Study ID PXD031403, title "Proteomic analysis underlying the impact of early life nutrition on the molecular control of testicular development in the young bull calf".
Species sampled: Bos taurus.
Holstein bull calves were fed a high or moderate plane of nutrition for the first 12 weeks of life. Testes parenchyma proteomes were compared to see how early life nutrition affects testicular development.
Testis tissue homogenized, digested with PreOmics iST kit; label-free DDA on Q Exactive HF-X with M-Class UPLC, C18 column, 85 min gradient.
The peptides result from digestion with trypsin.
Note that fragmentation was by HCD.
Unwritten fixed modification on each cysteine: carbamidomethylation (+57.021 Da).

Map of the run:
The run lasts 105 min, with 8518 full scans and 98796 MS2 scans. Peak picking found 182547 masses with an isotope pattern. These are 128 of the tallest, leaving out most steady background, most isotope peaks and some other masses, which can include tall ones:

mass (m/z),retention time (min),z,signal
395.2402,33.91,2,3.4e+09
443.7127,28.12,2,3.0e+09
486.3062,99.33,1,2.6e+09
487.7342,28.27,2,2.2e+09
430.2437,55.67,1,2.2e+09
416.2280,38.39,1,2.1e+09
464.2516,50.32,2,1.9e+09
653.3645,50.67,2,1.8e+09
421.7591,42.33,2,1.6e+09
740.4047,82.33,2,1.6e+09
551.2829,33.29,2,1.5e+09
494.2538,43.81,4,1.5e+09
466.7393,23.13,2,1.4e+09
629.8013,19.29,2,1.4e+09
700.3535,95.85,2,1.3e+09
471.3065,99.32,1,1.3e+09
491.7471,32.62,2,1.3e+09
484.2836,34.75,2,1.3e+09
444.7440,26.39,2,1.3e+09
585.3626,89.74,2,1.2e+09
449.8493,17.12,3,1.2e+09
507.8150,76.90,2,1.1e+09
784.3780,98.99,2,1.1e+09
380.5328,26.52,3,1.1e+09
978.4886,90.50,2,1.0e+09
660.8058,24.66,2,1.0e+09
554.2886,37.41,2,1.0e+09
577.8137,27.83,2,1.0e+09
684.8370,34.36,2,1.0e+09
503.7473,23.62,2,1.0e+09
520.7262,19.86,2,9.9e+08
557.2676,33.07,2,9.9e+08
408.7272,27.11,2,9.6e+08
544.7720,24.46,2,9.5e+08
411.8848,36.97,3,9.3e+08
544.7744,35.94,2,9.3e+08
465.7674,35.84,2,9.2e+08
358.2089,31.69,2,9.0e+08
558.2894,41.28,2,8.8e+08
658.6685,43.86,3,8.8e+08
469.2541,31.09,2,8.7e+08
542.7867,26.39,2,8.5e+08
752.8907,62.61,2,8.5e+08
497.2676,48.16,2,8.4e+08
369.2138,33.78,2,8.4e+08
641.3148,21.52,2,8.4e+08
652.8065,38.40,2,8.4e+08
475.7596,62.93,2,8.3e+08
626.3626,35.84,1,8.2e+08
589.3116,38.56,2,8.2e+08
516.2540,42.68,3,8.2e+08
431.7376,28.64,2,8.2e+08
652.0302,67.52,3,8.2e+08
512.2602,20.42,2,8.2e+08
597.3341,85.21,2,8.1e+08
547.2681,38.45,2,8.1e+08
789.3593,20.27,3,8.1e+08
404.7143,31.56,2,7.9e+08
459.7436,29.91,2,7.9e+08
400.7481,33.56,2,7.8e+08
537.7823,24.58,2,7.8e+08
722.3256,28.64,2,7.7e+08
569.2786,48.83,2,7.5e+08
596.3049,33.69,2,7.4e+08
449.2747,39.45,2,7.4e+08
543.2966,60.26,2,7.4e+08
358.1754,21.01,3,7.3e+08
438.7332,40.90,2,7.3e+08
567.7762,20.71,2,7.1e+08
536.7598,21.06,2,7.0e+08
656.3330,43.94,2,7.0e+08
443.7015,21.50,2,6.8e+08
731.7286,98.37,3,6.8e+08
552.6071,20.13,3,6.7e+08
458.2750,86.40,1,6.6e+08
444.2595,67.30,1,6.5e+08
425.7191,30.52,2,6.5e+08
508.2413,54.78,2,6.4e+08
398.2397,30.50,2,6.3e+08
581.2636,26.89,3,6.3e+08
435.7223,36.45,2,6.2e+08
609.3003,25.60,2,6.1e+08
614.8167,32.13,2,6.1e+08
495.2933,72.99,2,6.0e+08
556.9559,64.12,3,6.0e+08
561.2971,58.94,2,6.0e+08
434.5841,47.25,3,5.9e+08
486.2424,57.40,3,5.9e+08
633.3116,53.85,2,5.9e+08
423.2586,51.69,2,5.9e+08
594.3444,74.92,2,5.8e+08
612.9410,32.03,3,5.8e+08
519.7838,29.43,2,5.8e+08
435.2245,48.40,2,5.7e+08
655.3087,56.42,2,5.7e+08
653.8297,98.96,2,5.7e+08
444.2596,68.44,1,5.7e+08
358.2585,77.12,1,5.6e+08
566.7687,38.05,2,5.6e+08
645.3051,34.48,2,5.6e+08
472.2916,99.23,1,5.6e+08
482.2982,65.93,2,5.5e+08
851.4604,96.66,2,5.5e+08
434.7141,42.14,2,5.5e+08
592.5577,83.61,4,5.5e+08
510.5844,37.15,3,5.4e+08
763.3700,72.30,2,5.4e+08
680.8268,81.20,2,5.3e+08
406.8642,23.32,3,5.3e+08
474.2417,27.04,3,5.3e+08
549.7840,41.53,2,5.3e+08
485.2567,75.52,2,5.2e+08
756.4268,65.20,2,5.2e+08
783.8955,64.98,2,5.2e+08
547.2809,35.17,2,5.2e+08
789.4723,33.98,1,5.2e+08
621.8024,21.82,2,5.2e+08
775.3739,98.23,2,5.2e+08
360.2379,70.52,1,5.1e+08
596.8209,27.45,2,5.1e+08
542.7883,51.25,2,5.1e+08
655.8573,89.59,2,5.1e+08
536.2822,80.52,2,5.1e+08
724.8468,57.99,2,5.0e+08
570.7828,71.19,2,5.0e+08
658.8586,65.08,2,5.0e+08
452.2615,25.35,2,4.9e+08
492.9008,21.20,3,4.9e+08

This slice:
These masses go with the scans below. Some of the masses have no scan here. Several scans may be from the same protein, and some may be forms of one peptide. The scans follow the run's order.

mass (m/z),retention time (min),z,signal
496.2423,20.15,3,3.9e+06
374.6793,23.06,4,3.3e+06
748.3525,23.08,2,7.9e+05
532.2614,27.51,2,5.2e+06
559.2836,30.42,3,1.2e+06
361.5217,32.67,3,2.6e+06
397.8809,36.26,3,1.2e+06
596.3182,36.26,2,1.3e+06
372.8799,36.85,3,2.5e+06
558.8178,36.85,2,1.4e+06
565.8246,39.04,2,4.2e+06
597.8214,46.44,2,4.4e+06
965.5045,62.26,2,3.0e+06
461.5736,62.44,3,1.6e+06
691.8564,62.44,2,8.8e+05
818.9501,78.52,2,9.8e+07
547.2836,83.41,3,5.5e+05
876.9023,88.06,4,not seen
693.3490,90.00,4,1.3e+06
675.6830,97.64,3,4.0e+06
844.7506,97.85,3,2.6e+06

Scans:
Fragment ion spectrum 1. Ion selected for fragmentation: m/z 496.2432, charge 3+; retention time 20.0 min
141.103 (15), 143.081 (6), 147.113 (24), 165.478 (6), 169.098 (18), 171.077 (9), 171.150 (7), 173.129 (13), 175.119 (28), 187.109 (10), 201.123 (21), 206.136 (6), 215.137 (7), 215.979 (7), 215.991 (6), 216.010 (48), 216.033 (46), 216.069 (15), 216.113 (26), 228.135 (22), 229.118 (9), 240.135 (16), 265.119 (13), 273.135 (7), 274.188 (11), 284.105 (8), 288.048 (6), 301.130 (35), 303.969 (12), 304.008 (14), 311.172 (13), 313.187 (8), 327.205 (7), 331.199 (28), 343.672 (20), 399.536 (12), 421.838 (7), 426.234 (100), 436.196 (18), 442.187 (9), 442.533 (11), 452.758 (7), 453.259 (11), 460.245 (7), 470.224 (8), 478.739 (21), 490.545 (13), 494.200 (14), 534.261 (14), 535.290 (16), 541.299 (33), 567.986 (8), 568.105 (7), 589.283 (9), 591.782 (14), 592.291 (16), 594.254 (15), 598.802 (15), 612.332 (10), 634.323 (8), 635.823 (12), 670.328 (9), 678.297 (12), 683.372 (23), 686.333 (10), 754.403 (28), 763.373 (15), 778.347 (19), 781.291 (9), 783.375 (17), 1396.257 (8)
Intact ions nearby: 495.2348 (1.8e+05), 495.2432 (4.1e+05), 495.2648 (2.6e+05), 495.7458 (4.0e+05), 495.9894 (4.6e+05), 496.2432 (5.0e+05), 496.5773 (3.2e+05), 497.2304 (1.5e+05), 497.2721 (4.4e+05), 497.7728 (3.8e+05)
Annotated peaks: y1 147.113, y3-H2O 313.187, y3 331.199, y6++ 343.672, y4 460.245, y8-NH3++ 470.224, y8++ 478.739, y9++ 535.290, y5 589.283, y11++ 635.823, y6 686.333, b7-H2O 783.375
Proposed peptide: ESSNLRNPEEPSK
Posterior probability: 0.99
Competing matches: nothing close

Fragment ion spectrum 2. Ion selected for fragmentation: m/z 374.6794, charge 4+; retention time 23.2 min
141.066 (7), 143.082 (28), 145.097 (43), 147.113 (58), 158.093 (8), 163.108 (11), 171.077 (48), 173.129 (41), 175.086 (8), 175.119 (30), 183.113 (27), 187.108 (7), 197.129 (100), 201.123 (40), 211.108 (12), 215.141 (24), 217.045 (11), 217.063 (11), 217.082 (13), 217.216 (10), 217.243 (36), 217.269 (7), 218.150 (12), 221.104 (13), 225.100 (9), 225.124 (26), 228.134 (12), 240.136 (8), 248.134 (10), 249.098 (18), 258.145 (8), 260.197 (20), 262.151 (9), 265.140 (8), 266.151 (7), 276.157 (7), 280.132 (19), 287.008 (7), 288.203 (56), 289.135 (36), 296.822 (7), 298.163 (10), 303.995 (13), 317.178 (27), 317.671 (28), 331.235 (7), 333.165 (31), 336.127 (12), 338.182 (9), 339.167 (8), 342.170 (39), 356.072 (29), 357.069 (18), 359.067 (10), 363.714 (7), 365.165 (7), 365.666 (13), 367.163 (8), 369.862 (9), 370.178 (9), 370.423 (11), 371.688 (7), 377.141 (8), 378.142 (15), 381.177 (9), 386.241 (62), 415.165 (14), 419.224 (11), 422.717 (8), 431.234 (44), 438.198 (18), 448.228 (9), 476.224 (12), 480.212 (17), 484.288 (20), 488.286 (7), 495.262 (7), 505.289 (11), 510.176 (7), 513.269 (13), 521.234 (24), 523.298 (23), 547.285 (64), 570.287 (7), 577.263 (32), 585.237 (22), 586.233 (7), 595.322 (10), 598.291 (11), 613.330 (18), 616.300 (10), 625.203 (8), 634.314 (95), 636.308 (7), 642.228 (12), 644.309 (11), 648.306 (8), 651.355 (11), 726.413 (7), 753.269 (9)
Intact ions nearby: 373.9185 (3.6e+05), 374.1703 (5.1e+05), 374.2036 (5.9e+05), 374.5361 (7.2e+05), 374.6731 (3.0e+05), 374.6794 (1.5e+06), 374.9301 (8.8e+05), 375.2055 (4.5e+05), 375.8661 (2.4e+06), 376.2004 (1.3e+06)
Annotated peaks: y1 147.113, y2 260.197, y5-H2O++ 298.163, y6++ 363.714, precursor-H2O++++ 370.178, precursor-NH3++++ 370.423, b3-NH3 378.142, y7-NH3++ 419.224, y4 484.288, y5-H2O 595.322, y5 613.330, b5-NH3 625.203, b5 642.228, y6 726.413, b6-NH3 753.269
Proposed peptide: QEHCSQLESHLK
Posterior probability: 0.90
Competing matches: nothing close

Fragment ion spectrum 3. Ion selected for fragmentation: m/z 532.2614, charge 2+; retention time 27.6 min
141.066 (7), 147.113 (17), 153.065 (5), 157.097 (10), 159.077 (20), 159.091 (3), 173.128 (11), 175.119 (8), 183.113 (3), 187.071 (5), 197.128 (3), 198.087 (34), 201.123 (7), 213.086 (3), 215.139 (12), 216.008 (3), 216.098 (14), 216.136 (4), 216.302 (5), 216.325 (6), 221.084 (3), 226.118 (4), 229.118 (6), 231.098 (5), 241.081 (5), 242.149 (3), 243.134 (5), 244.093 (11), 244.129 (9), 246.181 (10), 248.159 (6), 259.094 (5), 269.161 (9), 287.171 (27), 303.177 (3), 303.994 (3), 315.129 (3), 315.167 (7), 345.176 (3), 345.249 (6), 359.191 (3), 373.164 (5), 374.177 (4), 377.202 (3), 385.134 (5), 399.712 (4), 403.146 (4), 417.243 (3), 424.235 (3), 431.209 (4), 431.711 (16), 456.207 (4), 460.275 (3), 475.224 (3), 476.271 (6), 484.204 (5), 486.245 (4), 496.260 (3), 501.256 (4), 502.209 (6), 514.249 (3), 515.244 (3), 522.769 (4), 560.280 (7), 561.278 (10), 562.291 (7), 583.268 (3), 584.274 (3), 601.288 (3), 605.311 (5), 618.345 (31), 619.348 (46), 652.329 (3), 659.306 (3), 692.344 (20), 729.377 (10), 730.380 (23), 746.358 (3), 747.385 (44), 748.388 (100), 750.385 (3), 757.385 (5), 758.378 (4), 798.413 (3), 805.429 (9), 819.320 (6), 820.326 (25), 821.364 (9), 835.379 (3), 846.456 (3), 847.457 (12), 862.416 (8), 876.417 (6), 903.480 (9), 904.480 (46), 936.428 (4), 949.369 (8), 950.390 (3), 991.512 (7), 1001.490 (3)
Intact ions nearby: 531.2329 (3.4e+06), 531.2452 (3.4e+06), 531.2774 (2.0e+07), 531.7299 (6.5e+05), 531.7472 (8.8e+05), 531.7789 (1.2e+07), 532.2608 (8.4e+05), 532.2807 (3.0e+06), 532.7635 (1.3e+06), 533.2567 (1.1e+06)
Annotated peaks: y1 147.113, a2 231.098, b2-H2O 241.081, y2 248.159, b2 259.094, y3-H2O 359.191, y3 377.202, y4 476.271, y5 605.311, y6 692.344, y7 805.429
Proposed peptide: EELSEVETK
Posterior probability: 0.90
Competing matches: nothing close
Probable co-eluting peptide: DAGAWGAEQR [z=2] - y1 175.119, b2 187.071, b3 244.093, y2 303.177, b4 315.129, y5 560.280, y6 746.358

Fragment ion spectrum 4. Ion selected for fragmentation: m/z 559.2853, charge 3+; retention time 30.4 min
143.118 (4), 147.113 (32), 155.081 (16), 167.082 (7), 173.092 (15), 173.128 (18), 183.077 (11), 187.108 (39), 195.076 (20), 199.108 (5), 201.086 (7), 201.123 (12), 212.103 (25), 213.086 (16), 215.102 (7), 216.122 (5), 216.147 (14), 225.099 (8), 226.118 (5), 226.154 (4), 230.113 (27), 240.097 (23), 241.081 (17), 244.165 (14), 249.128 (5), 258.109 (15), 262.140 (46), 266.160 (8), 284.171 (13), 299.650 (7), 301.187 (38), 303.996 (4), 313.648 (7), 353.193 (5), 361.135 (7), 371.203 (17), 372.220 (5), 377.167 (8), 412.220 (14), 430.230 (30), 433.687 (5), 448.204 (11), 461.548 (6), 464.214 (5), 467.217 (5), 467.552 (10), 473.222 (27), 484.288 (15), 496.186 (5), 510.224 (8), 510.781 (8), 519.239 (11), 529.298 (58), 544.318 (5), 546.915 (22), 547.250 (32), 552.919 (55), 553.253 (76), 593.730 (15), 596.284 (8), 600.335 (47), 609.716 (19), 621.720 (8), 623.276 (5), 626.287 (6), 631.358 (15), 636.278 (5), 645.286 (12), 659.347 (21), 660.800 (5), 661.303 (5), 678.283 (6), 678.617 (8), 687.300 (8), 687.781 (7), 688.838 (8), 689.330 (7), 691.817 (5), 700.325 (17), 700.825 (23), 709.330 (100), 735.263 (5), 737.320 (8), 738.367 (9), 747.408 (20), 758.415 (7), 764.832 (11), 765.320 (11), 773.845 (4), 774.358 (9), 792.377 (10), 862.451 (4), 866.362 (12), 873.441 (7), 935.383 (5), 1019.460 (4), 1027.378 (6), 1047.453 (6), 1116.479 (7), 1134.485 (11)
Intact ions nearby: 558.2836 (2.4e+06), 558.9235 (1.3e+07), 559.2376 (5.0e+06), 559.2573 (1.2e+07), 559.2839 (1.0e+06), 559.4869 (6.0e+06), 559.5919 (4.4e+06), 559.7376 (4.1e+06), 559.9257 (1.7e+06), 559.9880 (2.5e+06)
Annotated peaks: y1 147.113, a2 173.128, b2 201.123, y3 372.220, y12++ 688.838, y13++ 738.367, y7 862.451
Proposed peptide: SLVAEAENPQHQPQK
Posterior probability: 0.85
Competing matches: something else (0.15)

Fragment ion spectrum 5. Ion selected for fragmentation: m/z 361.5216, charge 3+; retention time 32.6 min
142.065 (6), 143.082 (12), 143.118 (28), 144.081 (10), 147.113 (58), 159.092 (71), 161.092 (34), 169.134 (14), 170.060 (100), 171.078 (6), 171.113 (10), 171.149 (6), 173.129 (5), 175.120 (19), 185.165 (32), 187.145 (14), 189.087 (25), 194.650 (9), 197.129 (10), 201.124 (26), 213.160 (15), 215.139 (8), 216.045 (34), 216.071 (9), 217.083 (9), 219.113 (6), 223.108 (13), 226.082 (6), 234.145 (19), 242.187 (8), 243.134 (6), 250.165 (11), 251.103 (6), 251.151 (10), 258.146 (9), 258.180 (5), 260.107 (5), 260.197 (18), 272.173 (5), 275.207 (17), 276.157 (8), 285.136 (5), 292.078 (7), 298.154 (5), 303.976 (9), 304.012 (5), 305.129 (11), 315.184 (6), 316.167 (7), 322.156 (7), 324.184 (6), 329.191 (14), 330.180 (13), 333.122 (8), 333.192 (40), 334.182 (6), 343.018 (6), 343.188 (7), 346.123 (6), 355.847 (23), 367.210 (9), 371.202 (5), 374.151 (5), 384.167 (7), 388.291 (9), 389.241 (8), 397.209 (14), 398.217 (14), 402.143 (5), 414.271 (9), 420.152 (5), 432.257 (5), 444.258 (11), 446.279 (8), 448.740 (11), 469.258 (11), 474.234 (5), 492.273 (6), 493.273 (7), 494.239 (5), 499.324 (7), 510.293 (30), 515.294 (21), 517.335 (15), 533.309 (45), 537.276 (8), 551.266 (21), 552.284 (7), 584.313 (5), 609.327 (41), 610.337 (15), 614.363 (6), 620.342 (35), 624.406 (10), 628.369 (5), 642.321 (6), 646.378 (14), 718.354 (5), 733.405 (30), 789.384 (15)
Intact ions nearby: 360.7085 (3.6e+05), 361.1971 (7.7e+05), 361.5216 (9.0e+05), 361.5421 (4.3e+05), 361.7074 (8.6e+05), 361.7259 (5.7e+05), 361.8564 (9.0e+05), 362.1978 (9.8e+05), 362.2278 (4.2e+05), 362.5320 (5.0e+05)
Annotated peaks: y1 147.113, Imm-W 159.092, y3++ 194.650, y4-H2O++ 250.165, y2-NH3 258.180, y2 275.207, a2 322.156, internal-SEE 346.123, precursor-NH3+++ 355.847, y6++ 367.210, y3 388.291, y7++ 448.740, y4-H2O 499.324, y4 517.335, y5-H2O 628.369, y5 646.378, y6 733.405
Proposed peptide: WYSEELKK
Posterior probability: 0.99
Competing matches: nothing close

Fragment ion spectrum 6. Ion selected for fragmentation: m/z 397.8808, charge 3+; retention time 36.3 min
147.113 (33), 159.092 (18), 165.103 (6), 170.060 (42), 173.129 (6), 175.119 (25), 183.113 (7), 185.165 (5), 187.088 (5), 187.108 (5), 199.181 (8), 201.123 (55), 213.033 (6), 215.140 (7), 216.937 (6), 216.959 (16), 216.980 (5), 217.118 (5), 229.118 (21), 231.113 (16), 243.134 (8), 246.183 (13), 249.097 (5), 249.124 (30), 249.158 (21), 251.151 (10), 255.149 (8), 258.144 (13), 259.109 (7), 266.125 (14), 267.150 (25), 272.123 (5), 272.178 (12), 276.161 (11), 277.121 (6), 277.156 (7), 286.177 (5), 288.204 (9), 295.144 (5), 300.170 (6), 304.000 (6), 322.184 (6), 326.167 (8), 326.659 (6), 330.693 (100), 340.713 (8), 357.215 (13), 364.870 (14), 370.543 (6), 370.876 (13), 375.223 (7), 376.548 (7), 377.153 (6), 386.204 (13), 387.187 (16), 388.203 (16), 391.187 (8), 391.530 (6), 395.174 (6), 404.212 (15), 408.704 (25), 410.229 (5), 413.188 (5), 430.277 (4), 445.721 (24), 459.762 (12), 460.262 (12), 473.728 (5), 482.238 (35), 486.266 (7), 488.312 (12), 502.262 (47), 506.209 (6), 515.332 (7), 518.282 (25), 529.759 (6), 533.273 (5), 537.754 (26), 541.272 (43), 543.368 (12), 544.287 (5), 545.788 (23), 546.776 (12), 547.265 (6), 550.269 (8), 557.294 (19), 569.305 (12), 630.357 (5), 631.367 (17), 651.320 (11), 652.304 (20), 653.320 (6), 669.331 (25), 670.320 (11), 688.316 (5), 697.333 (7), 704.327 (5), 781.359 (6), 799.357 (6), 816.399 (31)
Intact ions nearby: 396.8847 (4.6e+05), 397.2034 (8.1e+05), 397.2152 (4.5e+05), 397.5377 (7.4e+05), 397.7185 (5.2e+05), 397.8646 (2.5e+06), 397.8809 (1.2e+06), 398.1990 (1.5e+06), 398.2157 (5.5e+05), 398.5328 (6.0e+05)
Annotated peaks: y1 147.113, y2 246.183, y3-H2O 357.215, y3 375.223, precursor-CH4SO+++ 376.548, b8++ 473.728, y4 488.312, b5 557.294, b6 704.327
Proposed peptide: KLEADM[Oxidation]LEVK
Posterior probability: 0.90
Competing matches: nothing close
Probable co-eluting peptide: VEFFQHQEK [z=3] - b2 229.118, y3 404.212, y4 541.272, y5 669.331, y6 816.399

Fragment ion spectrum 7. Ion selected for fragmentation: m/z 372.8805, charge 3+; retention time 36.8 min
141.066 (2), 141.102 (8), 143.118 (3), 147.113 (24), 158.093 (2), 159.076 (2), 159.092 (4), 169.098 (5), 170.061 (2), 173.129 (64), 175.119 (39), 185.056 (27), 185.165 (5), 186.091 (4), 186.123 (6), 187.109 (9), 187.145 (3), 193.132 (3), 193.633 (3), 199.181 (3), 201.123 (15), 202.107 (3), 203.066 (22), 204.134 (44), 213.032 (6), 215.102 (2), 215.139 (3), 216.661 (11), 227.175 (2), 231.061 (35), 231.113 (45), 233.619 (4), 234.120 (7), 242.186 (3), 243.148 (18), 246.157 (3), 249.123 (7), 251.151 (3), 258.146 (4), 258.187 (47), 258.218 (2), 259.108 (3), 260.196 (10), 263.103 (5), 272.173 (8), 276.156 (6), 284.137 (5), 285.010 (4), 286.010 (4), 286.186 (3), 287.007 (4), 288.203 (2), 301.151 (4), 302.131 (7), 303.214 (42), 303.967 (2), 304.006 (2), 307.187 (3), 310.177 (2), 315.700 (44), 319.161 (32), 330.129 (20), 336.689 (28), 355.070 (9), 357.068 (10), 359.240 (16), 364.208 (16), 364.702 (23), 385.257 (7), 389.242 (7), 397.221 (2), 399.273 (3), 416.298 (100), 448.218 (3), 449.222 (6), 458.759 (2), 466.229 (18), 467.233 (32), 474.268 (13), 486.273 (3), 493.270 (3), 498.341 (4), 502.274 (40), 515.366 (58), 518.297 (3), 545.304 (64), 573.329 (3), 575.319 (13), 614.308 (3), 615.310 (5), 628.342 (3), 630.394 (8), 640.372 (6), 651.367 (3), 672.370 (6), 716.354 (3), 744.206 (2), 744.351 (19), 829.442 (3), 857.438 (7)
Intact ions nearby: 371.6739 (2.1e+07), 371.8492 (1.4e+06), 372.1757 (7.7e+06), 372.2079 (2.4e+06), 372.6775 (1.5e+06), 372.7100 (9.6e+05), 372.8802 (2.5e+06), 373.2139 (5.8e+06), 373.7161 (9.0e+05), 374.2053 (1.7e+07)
Annotated peaks: y1 147.113, a2 173.129, b2 201.123, y2-H2O 242.186, y2 260.196, b6++ 364.702, y3 389.242, y7++ 458.759, y8-H2O++ 493.270, y8++ 502.274, a7 829.442, b7 857.438
Proposed peptide: LSRLEEELK
Posterior probability: 0.95
Competing matches: nothing close

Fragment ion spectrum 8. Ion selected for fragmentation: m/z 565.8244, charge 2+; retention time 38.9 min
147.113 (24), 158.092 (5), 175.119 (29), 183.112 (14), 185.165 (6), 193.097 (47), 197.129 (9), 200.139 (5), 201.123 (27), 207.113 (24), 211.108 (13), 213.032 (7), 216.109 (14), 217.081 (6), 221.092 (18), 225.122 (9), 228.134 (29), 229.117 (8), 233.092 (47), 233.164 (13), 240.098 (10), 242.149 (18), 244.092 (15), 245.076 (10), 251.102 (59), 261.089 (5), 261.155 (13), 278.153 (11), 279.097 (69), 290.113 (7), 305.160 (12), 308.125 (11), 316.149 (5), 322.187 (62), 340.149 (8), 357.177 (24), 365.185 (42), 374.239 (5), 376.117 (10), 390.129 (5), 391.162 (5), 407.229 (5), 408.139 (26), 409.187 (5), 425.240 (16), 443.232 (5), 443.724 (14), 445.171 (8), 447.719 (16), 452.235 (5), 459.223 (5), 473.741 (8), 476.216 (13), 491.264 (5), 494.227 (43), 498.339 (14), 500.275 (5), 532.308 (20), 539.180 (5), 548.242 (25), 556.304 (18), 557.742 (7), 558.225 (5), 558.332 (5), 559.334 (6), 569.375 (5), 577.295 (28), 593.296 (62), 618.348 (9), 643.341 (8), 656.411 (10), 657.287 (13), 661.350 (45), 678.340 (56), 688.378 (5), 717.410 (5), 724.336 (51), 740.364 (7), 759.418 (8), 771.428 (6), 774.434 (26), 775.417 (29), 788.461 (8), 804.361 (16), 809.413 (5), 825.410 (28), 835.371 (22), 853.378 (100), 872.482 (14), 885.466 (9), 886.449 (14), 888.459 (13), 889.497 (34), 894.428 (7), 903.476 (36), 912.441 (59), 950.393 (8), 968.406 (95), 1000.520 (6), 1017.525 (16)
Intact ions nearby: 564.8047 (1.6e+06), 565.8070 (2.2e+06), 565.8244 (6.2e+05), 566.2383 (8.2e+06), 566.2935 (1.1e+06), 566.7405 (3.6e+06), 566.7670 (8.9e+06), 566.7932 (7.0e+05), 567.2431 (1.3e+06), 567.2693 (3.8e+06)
Annotated peaks: y1 147.113, b2-NH3 225.122, b2 242.149, y4-NH3 500.275, y5 618.348, y6 717.410, y7-NH3 771.428, y7 788.461, y8-NH3 872.482, y8 889.497, y9-NH3 1000.520
Proposed peptide: IQTAVTELQK
Posterior probability: 0.90
Competing matches: nothing close
Probable co-eluting peptide: YDEMVESMK [z=2] - y2 278.153, b2 279.097, y3 365.185, b3 408.139, y4 494.227, b4 539.180, y5 593.296, y6 724.336, y7 853.378, y8 968.406

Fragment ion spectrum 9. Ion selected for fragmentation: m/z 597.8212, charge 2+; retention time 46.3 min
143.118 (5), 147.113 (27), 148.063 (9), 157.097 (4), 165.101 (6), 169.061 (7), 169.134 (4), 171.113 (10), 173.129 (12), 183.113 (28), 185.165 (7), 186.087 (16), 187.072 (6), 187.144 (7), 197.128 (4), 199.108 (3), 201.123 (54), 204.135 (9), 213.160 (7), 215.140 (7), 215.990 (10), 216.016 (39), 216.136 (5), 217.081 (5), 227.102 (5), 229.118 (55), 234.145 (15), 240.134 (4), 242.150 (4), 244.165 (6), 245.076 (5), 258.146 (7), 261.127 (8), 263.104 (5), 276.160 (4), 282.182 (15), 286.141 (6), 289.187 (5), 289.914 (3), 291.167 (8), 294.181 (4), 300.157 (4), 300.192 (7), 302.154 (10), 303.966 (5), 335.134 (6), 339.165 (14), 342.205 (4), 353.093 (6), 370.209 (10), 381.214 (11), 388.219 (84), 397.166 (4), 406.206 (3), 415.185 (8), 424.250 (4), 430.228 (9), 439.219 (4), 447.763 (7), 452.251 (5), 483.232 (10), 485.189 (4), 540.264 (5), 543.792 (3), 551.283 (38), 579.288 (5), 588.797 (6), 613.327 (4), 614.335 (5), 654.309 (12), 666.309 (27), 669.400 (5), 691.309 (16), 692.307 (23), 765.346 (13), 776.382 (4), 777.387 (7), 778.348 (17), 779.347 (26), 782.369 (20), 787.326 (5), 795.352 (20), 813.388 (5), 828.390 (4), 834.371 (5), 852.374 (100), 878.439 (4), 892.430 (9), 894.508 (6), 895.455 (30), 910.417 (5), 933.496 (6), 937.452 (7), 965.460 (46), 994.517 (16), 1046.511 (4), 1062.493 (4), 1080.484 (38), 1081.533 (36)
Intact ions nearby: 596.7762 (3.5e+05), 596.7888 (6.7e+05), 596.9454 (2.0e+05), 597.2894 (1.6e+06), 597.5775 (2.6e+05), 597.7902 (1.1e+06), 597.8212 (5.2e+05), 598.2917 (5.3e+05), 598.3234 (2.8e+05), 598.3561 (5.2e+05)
Annotated peaks: y1 147.113, a2 173.129, b2-H2O 183.113, b2 201.123, y2-H2O 258.146, y2 276.160, b3-H2O 282.182, b3 300.192, y3 439.219, y4 540.264, y5 654.309, y6-NH3 765.346, y6 782.369, y7-NH3 878.439, y7 895.455, y8 994.517
Proposed peptide: ISVLQNTYEK
Posterior probability: 0.99
Competing matches: nothing close

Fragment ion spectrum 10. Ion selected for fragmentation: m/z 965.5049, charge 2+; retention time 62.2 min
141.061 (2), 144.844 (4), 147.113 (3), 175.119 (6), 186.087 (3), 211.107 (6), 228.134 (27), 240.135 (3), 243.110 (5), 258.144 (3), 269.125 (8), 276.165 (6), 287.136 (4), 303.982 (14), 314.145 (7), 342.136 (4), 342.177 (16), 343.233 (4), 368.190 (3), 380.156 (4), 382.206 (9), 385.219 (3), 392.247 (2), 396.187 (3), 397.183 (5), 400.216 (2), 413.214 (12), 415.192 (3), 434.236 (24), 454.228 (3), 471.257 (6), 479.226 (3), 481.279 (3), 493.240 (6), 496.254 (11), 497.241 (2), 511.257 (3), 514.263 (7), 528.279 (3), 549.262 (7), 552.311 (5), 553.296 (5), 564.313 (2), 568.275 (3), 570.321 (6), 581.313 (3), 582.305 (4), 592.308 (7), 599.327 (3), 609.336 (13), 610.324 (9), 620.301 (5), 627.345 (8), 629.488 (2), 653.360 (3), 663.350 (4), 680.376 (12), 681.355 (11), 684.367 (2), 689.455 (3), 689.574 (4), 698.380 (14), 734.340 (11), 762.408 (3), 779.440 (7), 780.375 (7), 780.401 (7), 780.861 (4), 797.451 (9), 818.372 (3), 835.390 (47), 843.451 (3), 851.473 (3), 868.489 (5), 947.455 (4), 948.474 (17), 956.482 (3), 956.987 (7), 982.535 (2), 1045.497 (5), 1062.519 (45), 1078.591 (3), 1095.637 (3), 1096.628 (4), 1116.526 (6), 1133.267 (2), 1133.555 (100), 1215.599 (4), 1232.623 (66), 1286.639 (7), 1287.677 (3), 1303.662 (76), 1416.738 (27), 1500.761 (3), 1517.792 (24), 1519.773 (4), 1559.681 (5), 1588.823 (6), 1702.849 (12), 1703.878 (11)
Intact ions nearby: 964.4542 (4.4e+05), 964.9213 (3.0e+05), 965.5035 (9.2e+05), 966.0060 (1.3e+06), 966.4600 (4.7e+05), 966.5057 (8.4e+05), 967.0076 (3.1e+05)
Annotated peaks: y1 175.119, internal-NA 186.087, b2-NH3 211.107, b2 228.134, internal-QN 243.110, internal-NAT-H2O 269.125, y2 276.165, internal-NAT 287.136, internal-QNA 314.145, b3 342.177, a4 385.219, b4-NH3 396.187, internal-NATL 400.216, b4 413.214, internal-QNAT 415.192, y4 434.236, b5-H2O 496.254, b5-NH3 497.241, b5 514.263, y5 549.262, b6-H2O 609.336, b6-NH3 610.324, y6 620.301, b6 627.345, b7-H2O 680.376, b7-NH3 681.355, b7 698.380, y7 734.340, b8-H2O 779.440, b8 797.451, y8-NH3 818.372, y8 835.390, b9 868.489, y9 948.474, precursor-NH3++ 956.987, b10 982.535, y10-NH3 1045.497, y10 1062.519, b11-NH3 1078.591, y11-NH3 1116.526, y11 1133.555, y12-NH3 1215.599, y12 1232.623, y13-NH3 1286.639, y13 1303.662, y14 1416.738, y15-NH3 1500.761, y15 1517.792, y16 1588.823
Proposed peptide: VQNATLAVANITNADSATR
Posterior probability: 0.99
Competing matches: nothing close

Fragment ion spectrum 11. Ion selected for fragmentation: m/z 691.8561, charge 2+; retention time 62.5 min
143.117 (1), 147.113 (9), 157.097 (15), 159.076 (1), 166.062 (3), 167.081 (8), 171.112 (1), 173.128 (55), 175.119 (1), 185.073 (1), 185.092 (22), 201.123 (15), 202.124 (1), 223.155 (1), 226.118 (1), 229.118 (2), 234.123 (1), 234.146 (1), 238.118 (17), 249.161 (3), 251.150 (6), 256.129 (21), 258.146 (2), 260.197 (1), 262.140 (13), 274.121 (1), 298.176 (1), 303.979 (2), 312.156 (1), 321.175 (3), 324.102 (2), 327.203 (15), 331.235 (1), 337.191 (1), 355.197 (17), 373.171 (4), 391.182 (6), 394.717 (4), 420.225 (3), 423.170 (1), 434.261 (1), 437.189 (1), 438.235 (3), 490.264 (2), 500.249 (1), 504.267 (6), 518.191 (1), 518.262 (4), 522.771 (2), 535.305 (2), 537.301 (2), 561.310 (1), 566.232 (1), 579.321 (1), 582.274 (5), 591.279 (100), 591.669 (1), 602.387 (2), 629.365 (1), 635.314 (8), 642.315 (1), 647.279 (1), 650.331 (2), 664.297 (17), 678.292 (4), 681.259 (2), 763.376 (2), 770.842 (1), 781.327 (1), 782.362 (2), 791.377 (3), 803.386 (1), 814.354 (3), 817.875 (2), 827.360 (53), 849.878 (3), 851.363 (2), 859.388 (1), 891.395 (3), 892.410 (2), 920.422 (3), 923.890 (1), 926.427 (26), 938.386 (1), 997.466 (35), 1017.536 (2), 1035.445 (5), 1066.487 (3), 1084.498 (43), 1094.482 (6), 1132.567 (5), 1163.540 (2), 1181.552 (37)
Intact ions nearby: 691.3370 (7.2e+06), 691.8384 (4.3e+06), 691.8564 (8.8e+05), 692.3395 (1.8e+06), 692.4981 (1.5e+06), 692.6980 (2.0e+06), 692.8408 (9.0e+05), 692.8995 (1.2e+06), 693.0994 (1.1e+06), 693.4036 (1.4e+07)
Annotated peaks: y1 147.113, a2 223.155, b2 251.150, y2 260.197, y5 602.387, y10++ 635.314, b6 781.327, y8 1017.536, y9 1132.567
Proposed peptide: IHDNWDLTQLK
Posterior probability: 0.90
Competing matches: nothing close
Probable co-eluting peptide: SLPSAVYCIEDK [z=2] - b2 201.123, y2 262.140, b3 298.176, y3 391.182, y4 504.267, y5 664.297, y6 827.360, y7 926.427, y8 997.466, y9 1084.498, y10 1181.552

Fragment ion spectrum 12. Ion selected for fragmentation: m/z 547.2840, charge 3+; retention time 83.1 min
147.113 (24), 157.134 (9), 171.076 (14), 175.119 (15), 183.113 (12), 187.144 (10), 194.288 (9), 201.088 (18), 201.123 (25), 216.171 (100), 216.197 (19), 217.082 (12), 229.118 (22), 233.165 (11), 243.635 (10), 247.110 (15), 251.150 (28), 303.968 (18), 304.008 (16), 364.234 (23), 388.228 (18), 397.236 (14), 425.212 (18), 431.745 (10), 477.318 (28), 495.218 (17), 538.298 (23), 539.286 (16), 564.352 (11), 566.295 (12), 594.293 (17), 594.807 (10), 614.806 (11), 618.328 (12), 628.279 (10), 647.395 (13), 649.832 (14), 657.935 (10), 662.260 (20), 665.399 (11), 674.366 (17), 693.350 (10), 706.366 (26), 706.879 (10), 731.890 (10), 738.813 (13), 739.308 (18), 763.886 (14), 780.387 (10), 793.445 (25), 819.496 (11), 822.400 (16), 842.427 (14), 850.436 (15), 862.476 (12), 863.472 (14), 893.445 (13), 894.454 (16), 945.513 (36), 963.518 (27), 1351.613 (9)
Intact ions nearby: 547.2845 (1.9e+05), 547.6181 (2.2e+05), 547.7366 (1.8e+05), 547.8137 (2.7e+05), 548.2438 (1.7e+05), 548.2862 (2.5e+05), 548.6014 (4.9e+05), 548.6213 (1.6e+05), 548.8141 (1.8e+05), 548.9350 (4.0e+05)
Annotated peaks: -
Proposed peptide: no confident match

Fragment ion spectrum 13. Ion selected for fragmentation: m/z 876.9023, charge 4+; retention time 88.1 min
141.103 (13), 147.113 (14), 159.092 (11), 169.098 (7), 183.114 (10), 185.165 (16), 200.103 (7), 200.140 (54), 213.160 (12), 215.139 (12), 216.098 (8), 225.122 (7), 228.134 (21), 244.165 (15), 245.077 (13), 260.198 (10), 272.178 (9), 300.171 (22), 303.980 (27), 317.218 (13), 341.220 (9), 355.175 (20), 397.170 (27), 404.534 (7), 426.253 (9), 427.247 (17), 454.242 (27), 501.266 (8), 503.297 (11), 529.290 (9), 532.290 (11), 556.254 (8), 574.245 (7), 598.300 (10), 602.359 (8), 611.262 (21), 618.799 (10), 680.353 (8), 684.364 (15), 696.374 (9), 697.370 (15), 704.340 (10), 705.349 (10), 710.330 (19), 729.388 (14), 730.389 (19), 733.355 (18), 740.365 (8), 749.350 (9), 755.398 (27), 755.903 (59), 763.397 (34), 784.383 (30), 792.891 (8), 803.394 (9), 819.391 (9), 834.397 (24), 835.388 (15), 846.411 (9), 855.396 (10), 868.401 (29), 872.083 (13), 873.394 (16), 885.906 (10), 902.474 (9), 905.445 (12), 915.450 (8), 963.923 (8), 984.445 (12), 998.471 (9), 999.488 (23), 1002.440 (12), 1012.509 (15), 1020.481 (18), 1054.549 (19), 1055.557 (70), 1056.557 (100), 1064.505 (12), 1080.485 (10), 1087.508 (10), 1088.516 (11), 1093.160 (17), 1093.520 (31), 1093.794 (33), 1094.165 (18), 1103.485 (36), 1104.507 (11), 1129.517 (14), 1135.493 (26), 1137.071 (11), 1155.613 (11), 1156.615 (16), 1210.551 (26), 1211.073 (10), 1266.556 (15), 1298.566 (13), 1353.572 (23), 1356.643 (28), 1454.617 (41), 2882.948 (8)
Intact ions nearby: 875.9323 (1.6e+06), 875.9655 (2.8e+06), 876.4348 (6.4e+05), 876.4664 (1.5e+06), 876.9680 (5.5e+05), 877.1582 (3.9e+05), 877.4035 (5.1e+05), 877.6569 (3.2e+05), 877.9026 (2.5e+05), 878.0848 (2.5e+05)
Annotated peaks: y1 147.113, Imm-W 159.092, a2 200.140, b2 228.134, y2 260.198, y3 317.218, y4 503.297, y6 733.355, y7 834.397, y8 905.445, b17++ 998.471, y9-H2O 1002.440, y9 1020.481, y28+++ 1093.160, y10 1135.493, b10 1156.615
Proposed peptide: NLSQILSDREEIAHNM[Oxidation]QCTLDDATDDWGIK
Posterior probability: 0.90
Competing matches: nothing close

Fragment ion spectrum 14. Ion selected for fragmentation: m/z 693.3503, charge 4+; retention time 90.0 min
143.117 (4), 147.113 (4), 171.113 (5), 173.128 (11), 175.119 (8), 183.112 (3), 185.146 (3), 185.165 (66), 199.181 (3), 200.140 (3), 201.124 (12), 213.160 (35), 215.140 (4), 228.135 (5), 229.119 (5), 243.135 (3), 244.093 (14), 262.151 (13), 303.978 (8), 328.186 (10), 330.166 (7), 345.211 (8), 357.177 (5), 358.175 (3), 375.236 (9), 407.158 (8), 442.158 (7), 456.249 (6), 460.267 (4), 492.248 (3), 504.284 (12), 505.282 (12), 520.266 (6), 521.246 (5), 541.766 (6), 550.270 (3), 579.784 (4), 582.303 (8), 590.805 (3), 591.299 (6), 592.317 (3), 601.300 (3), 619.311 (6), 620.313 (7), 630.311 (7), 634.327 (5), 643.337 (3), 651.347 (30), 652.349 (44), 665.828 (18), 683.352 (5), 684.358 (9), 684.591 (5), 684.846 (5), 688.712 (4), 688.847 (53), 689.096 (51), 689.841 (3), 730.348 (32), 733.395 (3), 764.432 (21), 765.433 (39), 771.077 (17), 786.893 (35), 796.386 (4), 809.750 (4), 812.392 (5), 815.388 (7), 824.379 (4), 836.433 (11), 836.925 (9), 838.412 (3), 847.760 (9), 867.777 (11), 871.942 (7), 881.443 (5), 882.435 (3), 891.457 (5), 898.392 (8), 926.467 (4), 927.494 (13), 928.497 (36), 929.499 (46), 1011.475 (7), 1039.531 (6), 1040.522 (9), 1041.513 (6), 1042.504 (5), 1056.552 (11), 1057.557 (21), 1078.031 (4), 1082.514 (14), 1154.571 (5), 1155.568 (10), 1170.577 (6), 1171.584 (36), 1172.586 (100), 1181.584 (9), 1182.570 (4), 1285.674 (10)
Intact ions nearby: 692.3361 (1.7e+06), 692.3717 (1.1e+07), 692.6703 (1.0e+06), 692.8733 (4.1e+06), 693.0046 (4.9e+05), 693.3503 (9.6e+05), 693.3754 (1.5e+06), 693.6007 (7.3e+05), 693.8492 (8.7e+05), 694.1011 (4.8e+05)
Annotated peaks: y1 175.119, b4-H2O 442.158, y3 460.267, y8-H2O++ 521.246, b10-NH3++ 541.766, b10++ 550.270, y9++ 579.784, b11-H2O++ 590.805, b11-NH3++ 591.299, y10++ 630.311, y11++ 665.828, precursor-H2O++++ 688.847, precursor-NH3++++ 689.096, y12++ 730.348, y20+++ 771.077, y13++ 786.893, y14++ 836.433, y22+++ 847.760, y15++ 871.942, y23+++ 881.443, b8-NH3 898.392, y16++ 928.497, b9-NH3 1011.475, b10-NH3 1082.514, b11-NH3 1181.584
Proposed peptide: QTDDLRGEIAVLEATVQNNQDERR
Posterior probability: 0.99
Competing matches: nothing close
Probable co-eluting peptide: VLDQYIFELSR [z=2] - b2 213.160, y2 262.151, b3 328.186, y3 375.236, b4 456.249, b5 619.311, y5 651.347, y6 764.432, y7 927.494, y9 1170.577

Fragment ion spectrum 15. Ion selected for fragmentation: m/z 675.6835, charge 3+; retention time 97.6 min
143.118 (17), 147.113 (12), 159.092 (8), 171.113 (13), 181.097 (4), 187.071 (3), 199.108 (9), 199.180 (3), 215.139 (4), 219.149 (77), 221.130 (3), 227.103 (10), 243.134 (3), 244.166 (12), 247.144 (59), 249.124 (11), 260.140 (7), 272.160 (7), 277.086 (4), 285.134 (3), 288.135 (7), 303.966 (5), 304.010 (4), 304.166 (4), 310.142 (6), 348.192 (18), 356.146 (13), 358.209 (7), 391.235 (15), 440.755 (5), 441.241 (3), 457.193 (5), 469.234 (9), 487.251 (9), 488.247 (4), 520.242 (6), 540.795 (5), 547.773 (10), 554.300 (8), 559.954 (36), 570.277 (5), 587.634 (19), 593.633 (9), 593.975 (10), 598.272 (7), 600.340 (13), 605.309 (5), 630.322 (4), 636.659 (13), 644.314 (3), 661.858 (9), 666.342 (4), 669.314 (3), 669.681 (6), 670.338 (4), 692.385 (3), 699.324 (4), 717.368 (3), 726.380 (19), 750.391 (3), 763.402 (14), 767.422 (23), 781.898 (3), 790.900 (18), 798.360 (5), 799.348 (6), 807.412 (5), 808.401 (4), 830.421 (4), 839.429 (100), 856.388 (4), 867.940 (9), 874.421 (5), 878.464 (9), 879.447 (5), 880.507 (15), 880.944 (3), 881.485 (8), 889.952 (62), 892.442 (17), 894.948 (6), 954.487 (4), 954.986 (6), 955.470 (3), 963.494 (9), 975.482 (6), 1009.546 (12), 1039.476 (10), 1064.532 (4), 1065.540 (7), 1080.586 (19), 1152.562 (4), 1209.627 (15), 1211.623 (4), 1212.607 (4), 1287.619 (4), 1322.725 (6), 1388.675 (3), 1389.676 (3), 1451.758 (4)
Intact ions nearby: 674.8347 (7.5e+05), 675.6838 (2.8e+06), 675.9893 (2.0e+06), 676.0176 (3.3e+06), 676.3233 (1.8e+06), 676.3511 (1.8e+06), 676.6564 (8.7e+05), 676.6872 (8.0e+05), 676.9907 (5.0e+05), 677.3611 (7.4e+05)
Annotated peaks: y1 147.113, internal-TP-H2O 181.097, internal-TP 199.108, internal-EL-CO 215.139, a2 219.149, internal-FT-CO 221.130, internal-PE 227.103, internal-EL 243.134, b2 247.144, internal-FT 249.124, b3 348.192, internal-PEE 356.146, y3 391.235, y7++ 440.755, internal-TPEE 457.193, y9++ 540.795, y4 554.300, y14+++ 559.954, y15+++ 593.633, internal-PEELE 598.272, y11++ 661.858, internal-PEELEA 669.314, precursor-H2O+++ 669.681, y12-H2O++ 717.368, y12++ 726.380, y6-NH3 750.391, y6 767.422, y13-H2O++ 781.898, y13++ 790.900, y14-H2O++ 830.421, y14++ 839.429, y7 880.507, y15-H2O++ 880.944, y15++ 889.952, y16-H2O++ 954.487, y16-H2O++ 13C 954.986, y16++ 963.494, y8 1009.546, y9 1080.586, y10 1209.627, y12 1451.758
Proposed peptide: VFTPEELEAEIGRYPFK
Posterior probability: 0.99
Competing matches: nothing close
Probable co-eluting peptide: GITWGEETLM[Oxidation]EYLENPK [z=3] - b2 171.113, y2 244.166, b3 272.160, y3 358.209, y4 487.251, y5 600.340, y6 763.402, y7 892.442, y8 1039.476, y9 1152.562

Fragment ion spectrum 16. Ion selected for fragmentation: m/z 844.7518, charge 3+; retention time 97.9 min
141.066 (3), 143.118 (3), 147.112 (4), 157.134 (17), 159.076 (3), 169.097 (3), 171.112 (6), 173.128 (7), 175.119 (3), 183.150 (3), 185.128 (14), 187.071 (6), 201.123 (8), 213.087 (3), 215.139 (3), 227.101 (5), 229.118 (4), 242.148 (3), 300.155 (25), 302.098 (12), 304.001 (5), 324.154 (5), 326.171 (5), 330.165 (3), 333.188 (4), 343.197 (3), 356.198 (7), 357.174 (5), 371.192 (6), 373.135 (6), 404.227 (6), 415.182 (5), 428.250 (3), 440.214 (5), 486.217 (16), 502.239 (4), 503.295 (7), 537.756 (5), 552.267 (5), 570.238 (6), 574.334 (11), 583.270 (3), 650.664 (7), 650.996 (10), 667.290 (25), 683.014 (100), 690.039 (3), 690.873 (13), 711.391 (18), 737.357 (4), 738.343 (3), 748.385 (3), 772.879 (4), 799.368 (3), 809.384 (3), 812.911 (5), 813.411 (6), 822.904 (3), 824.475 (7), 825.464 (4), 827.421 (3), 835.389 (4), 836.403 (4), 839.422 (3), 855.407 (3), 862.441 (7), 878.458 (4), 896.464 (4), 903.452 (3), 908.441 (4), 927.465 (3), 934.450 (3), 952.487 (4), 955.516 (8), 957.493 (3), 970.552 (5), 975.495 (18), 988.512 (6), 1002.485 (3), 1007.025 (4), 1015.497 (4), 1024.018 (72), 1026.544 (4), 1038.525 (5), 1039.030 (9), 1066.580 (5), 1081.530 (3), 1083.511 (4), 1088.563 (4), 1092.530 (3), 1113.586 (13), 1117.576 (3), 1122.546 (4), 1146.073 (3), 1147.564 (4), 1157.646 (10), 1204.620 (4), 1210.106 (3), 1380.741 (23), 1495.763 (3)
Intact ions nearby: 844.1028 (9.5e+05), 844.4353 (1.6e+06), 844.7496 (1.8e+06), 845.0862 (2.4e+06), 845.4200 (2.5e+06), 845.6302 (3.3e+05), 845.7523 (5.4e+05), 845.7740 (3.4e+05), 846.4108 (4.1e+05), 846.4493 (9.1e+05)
Annotated peaks: internal-SA-H2O 141.066, internal-AV-CO 143.118, a2 157.134, internal-SA 159.076, internal-PA 169.097, internal-AV 171.112, y1 175.119, b2 185.128, internal-DA 187.071, internal-LD-CO 201.123, internal-DP 213.087, internal-PE 227.101, internal-LD 229.118, internal-AVA 242.148, b3 300.155, internal-DAD 302.098, internal-PPE 324.154, internal-PEV 326.171, y3 333.188, a4 343.197, y7++ 356.198, b4 371.192, y4 404.227, internal-LDAD 415.182, b5 486.217, y5 503.295, internal-PPEVE 552.267, internal-PEVED 570.238, y6 574.334, b6 583.270, internal-PPEVED 667.290, y14++ 690.873, y7 711.391, y15++ 748.385, y16++ 812.911, y16++ 13C 813.411, y8 824.475, y17++ 862.441, b9 908.441, y9 955.516, y19++ 975.495, y20++ 1024.018, y10 1026.544, y21++ 1081.530, y11 1113.586, y14 1380.741, y15 1495.763
Proposed peptide: ALDADPPEVEDPAVSAMLHAVAASR
Posterior probability: 0.99
Competing matches: nothing close

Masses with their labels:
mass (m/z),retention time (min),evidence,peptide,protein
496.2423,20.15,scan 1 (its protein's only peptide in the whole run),ESSNLRNPEEPSK,CHM (rests on one peptide)
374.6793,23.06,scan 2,QEHCSQLESHLK,EEA1
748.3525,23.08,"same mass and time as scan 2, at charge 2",QEHCSQLESHLK,EEA1
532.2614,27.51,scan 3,EELSEVETK,EEA1
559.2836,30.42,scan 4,SLVAEAENPQHQPQK,EPB41
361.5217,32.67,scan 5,WYSEELKK,EEA1
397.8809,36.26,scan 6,KLEADM[Oxidation]LEVK,EEA1
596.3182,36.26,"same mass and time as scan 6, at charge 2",KLEADM[Oxidation]LEVK,EEA1
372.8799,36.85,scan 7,LSRLEEELK,EEA1
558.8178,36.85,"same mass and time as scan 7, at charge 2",LSRLEEELK,EEA1
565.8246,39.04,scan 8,IQTAVTELQK,EEA1
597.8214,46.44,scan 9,ISVLQNTYEK,EEA1
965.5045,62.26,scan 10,VQNATLAVANITNADSATR,STOM
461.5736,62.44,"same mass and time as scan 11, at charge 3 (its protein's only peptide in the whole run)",IHDNWDLTQLK,PON3 (rests on one peptide)
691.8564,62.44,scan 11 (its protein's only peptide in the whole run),IHDNWDLTQLK,PON3 (rests on one peptide)
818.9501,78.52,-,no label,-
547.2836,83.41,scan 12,no label,-
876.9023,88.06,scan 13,NLSQILSDREEIAHNM[Oxidation]QCTLDDATDDWGIK,STOM
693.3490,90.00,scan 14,QTDDLRGEIAVLEATVQNNQDERR,EEA1
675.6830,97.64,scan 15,VFTPEELEAEIGRYPFK,HSPA13
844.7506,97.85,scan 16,ALDADPPEVEDPAVSAMLHAVAASR,CCDC97

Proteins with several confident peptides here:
- Scans 2, 3, 5, 6, 7, 8, 9 and 14: 8 peptides of Early endosome antigen 1 (EEA1, A0AAA9T7M1). These scans cover residues 159-166, 434-442, 517-525, 756-767, 789-798, 889-898, 1069-1078 and 1325-1348 of its 1466 residues.
- Scans 10 and 13: 2 peptides of STOM protein (STOM, A8E4P3). These scans cover residues 126-144 and 159-188 of its 284 residues.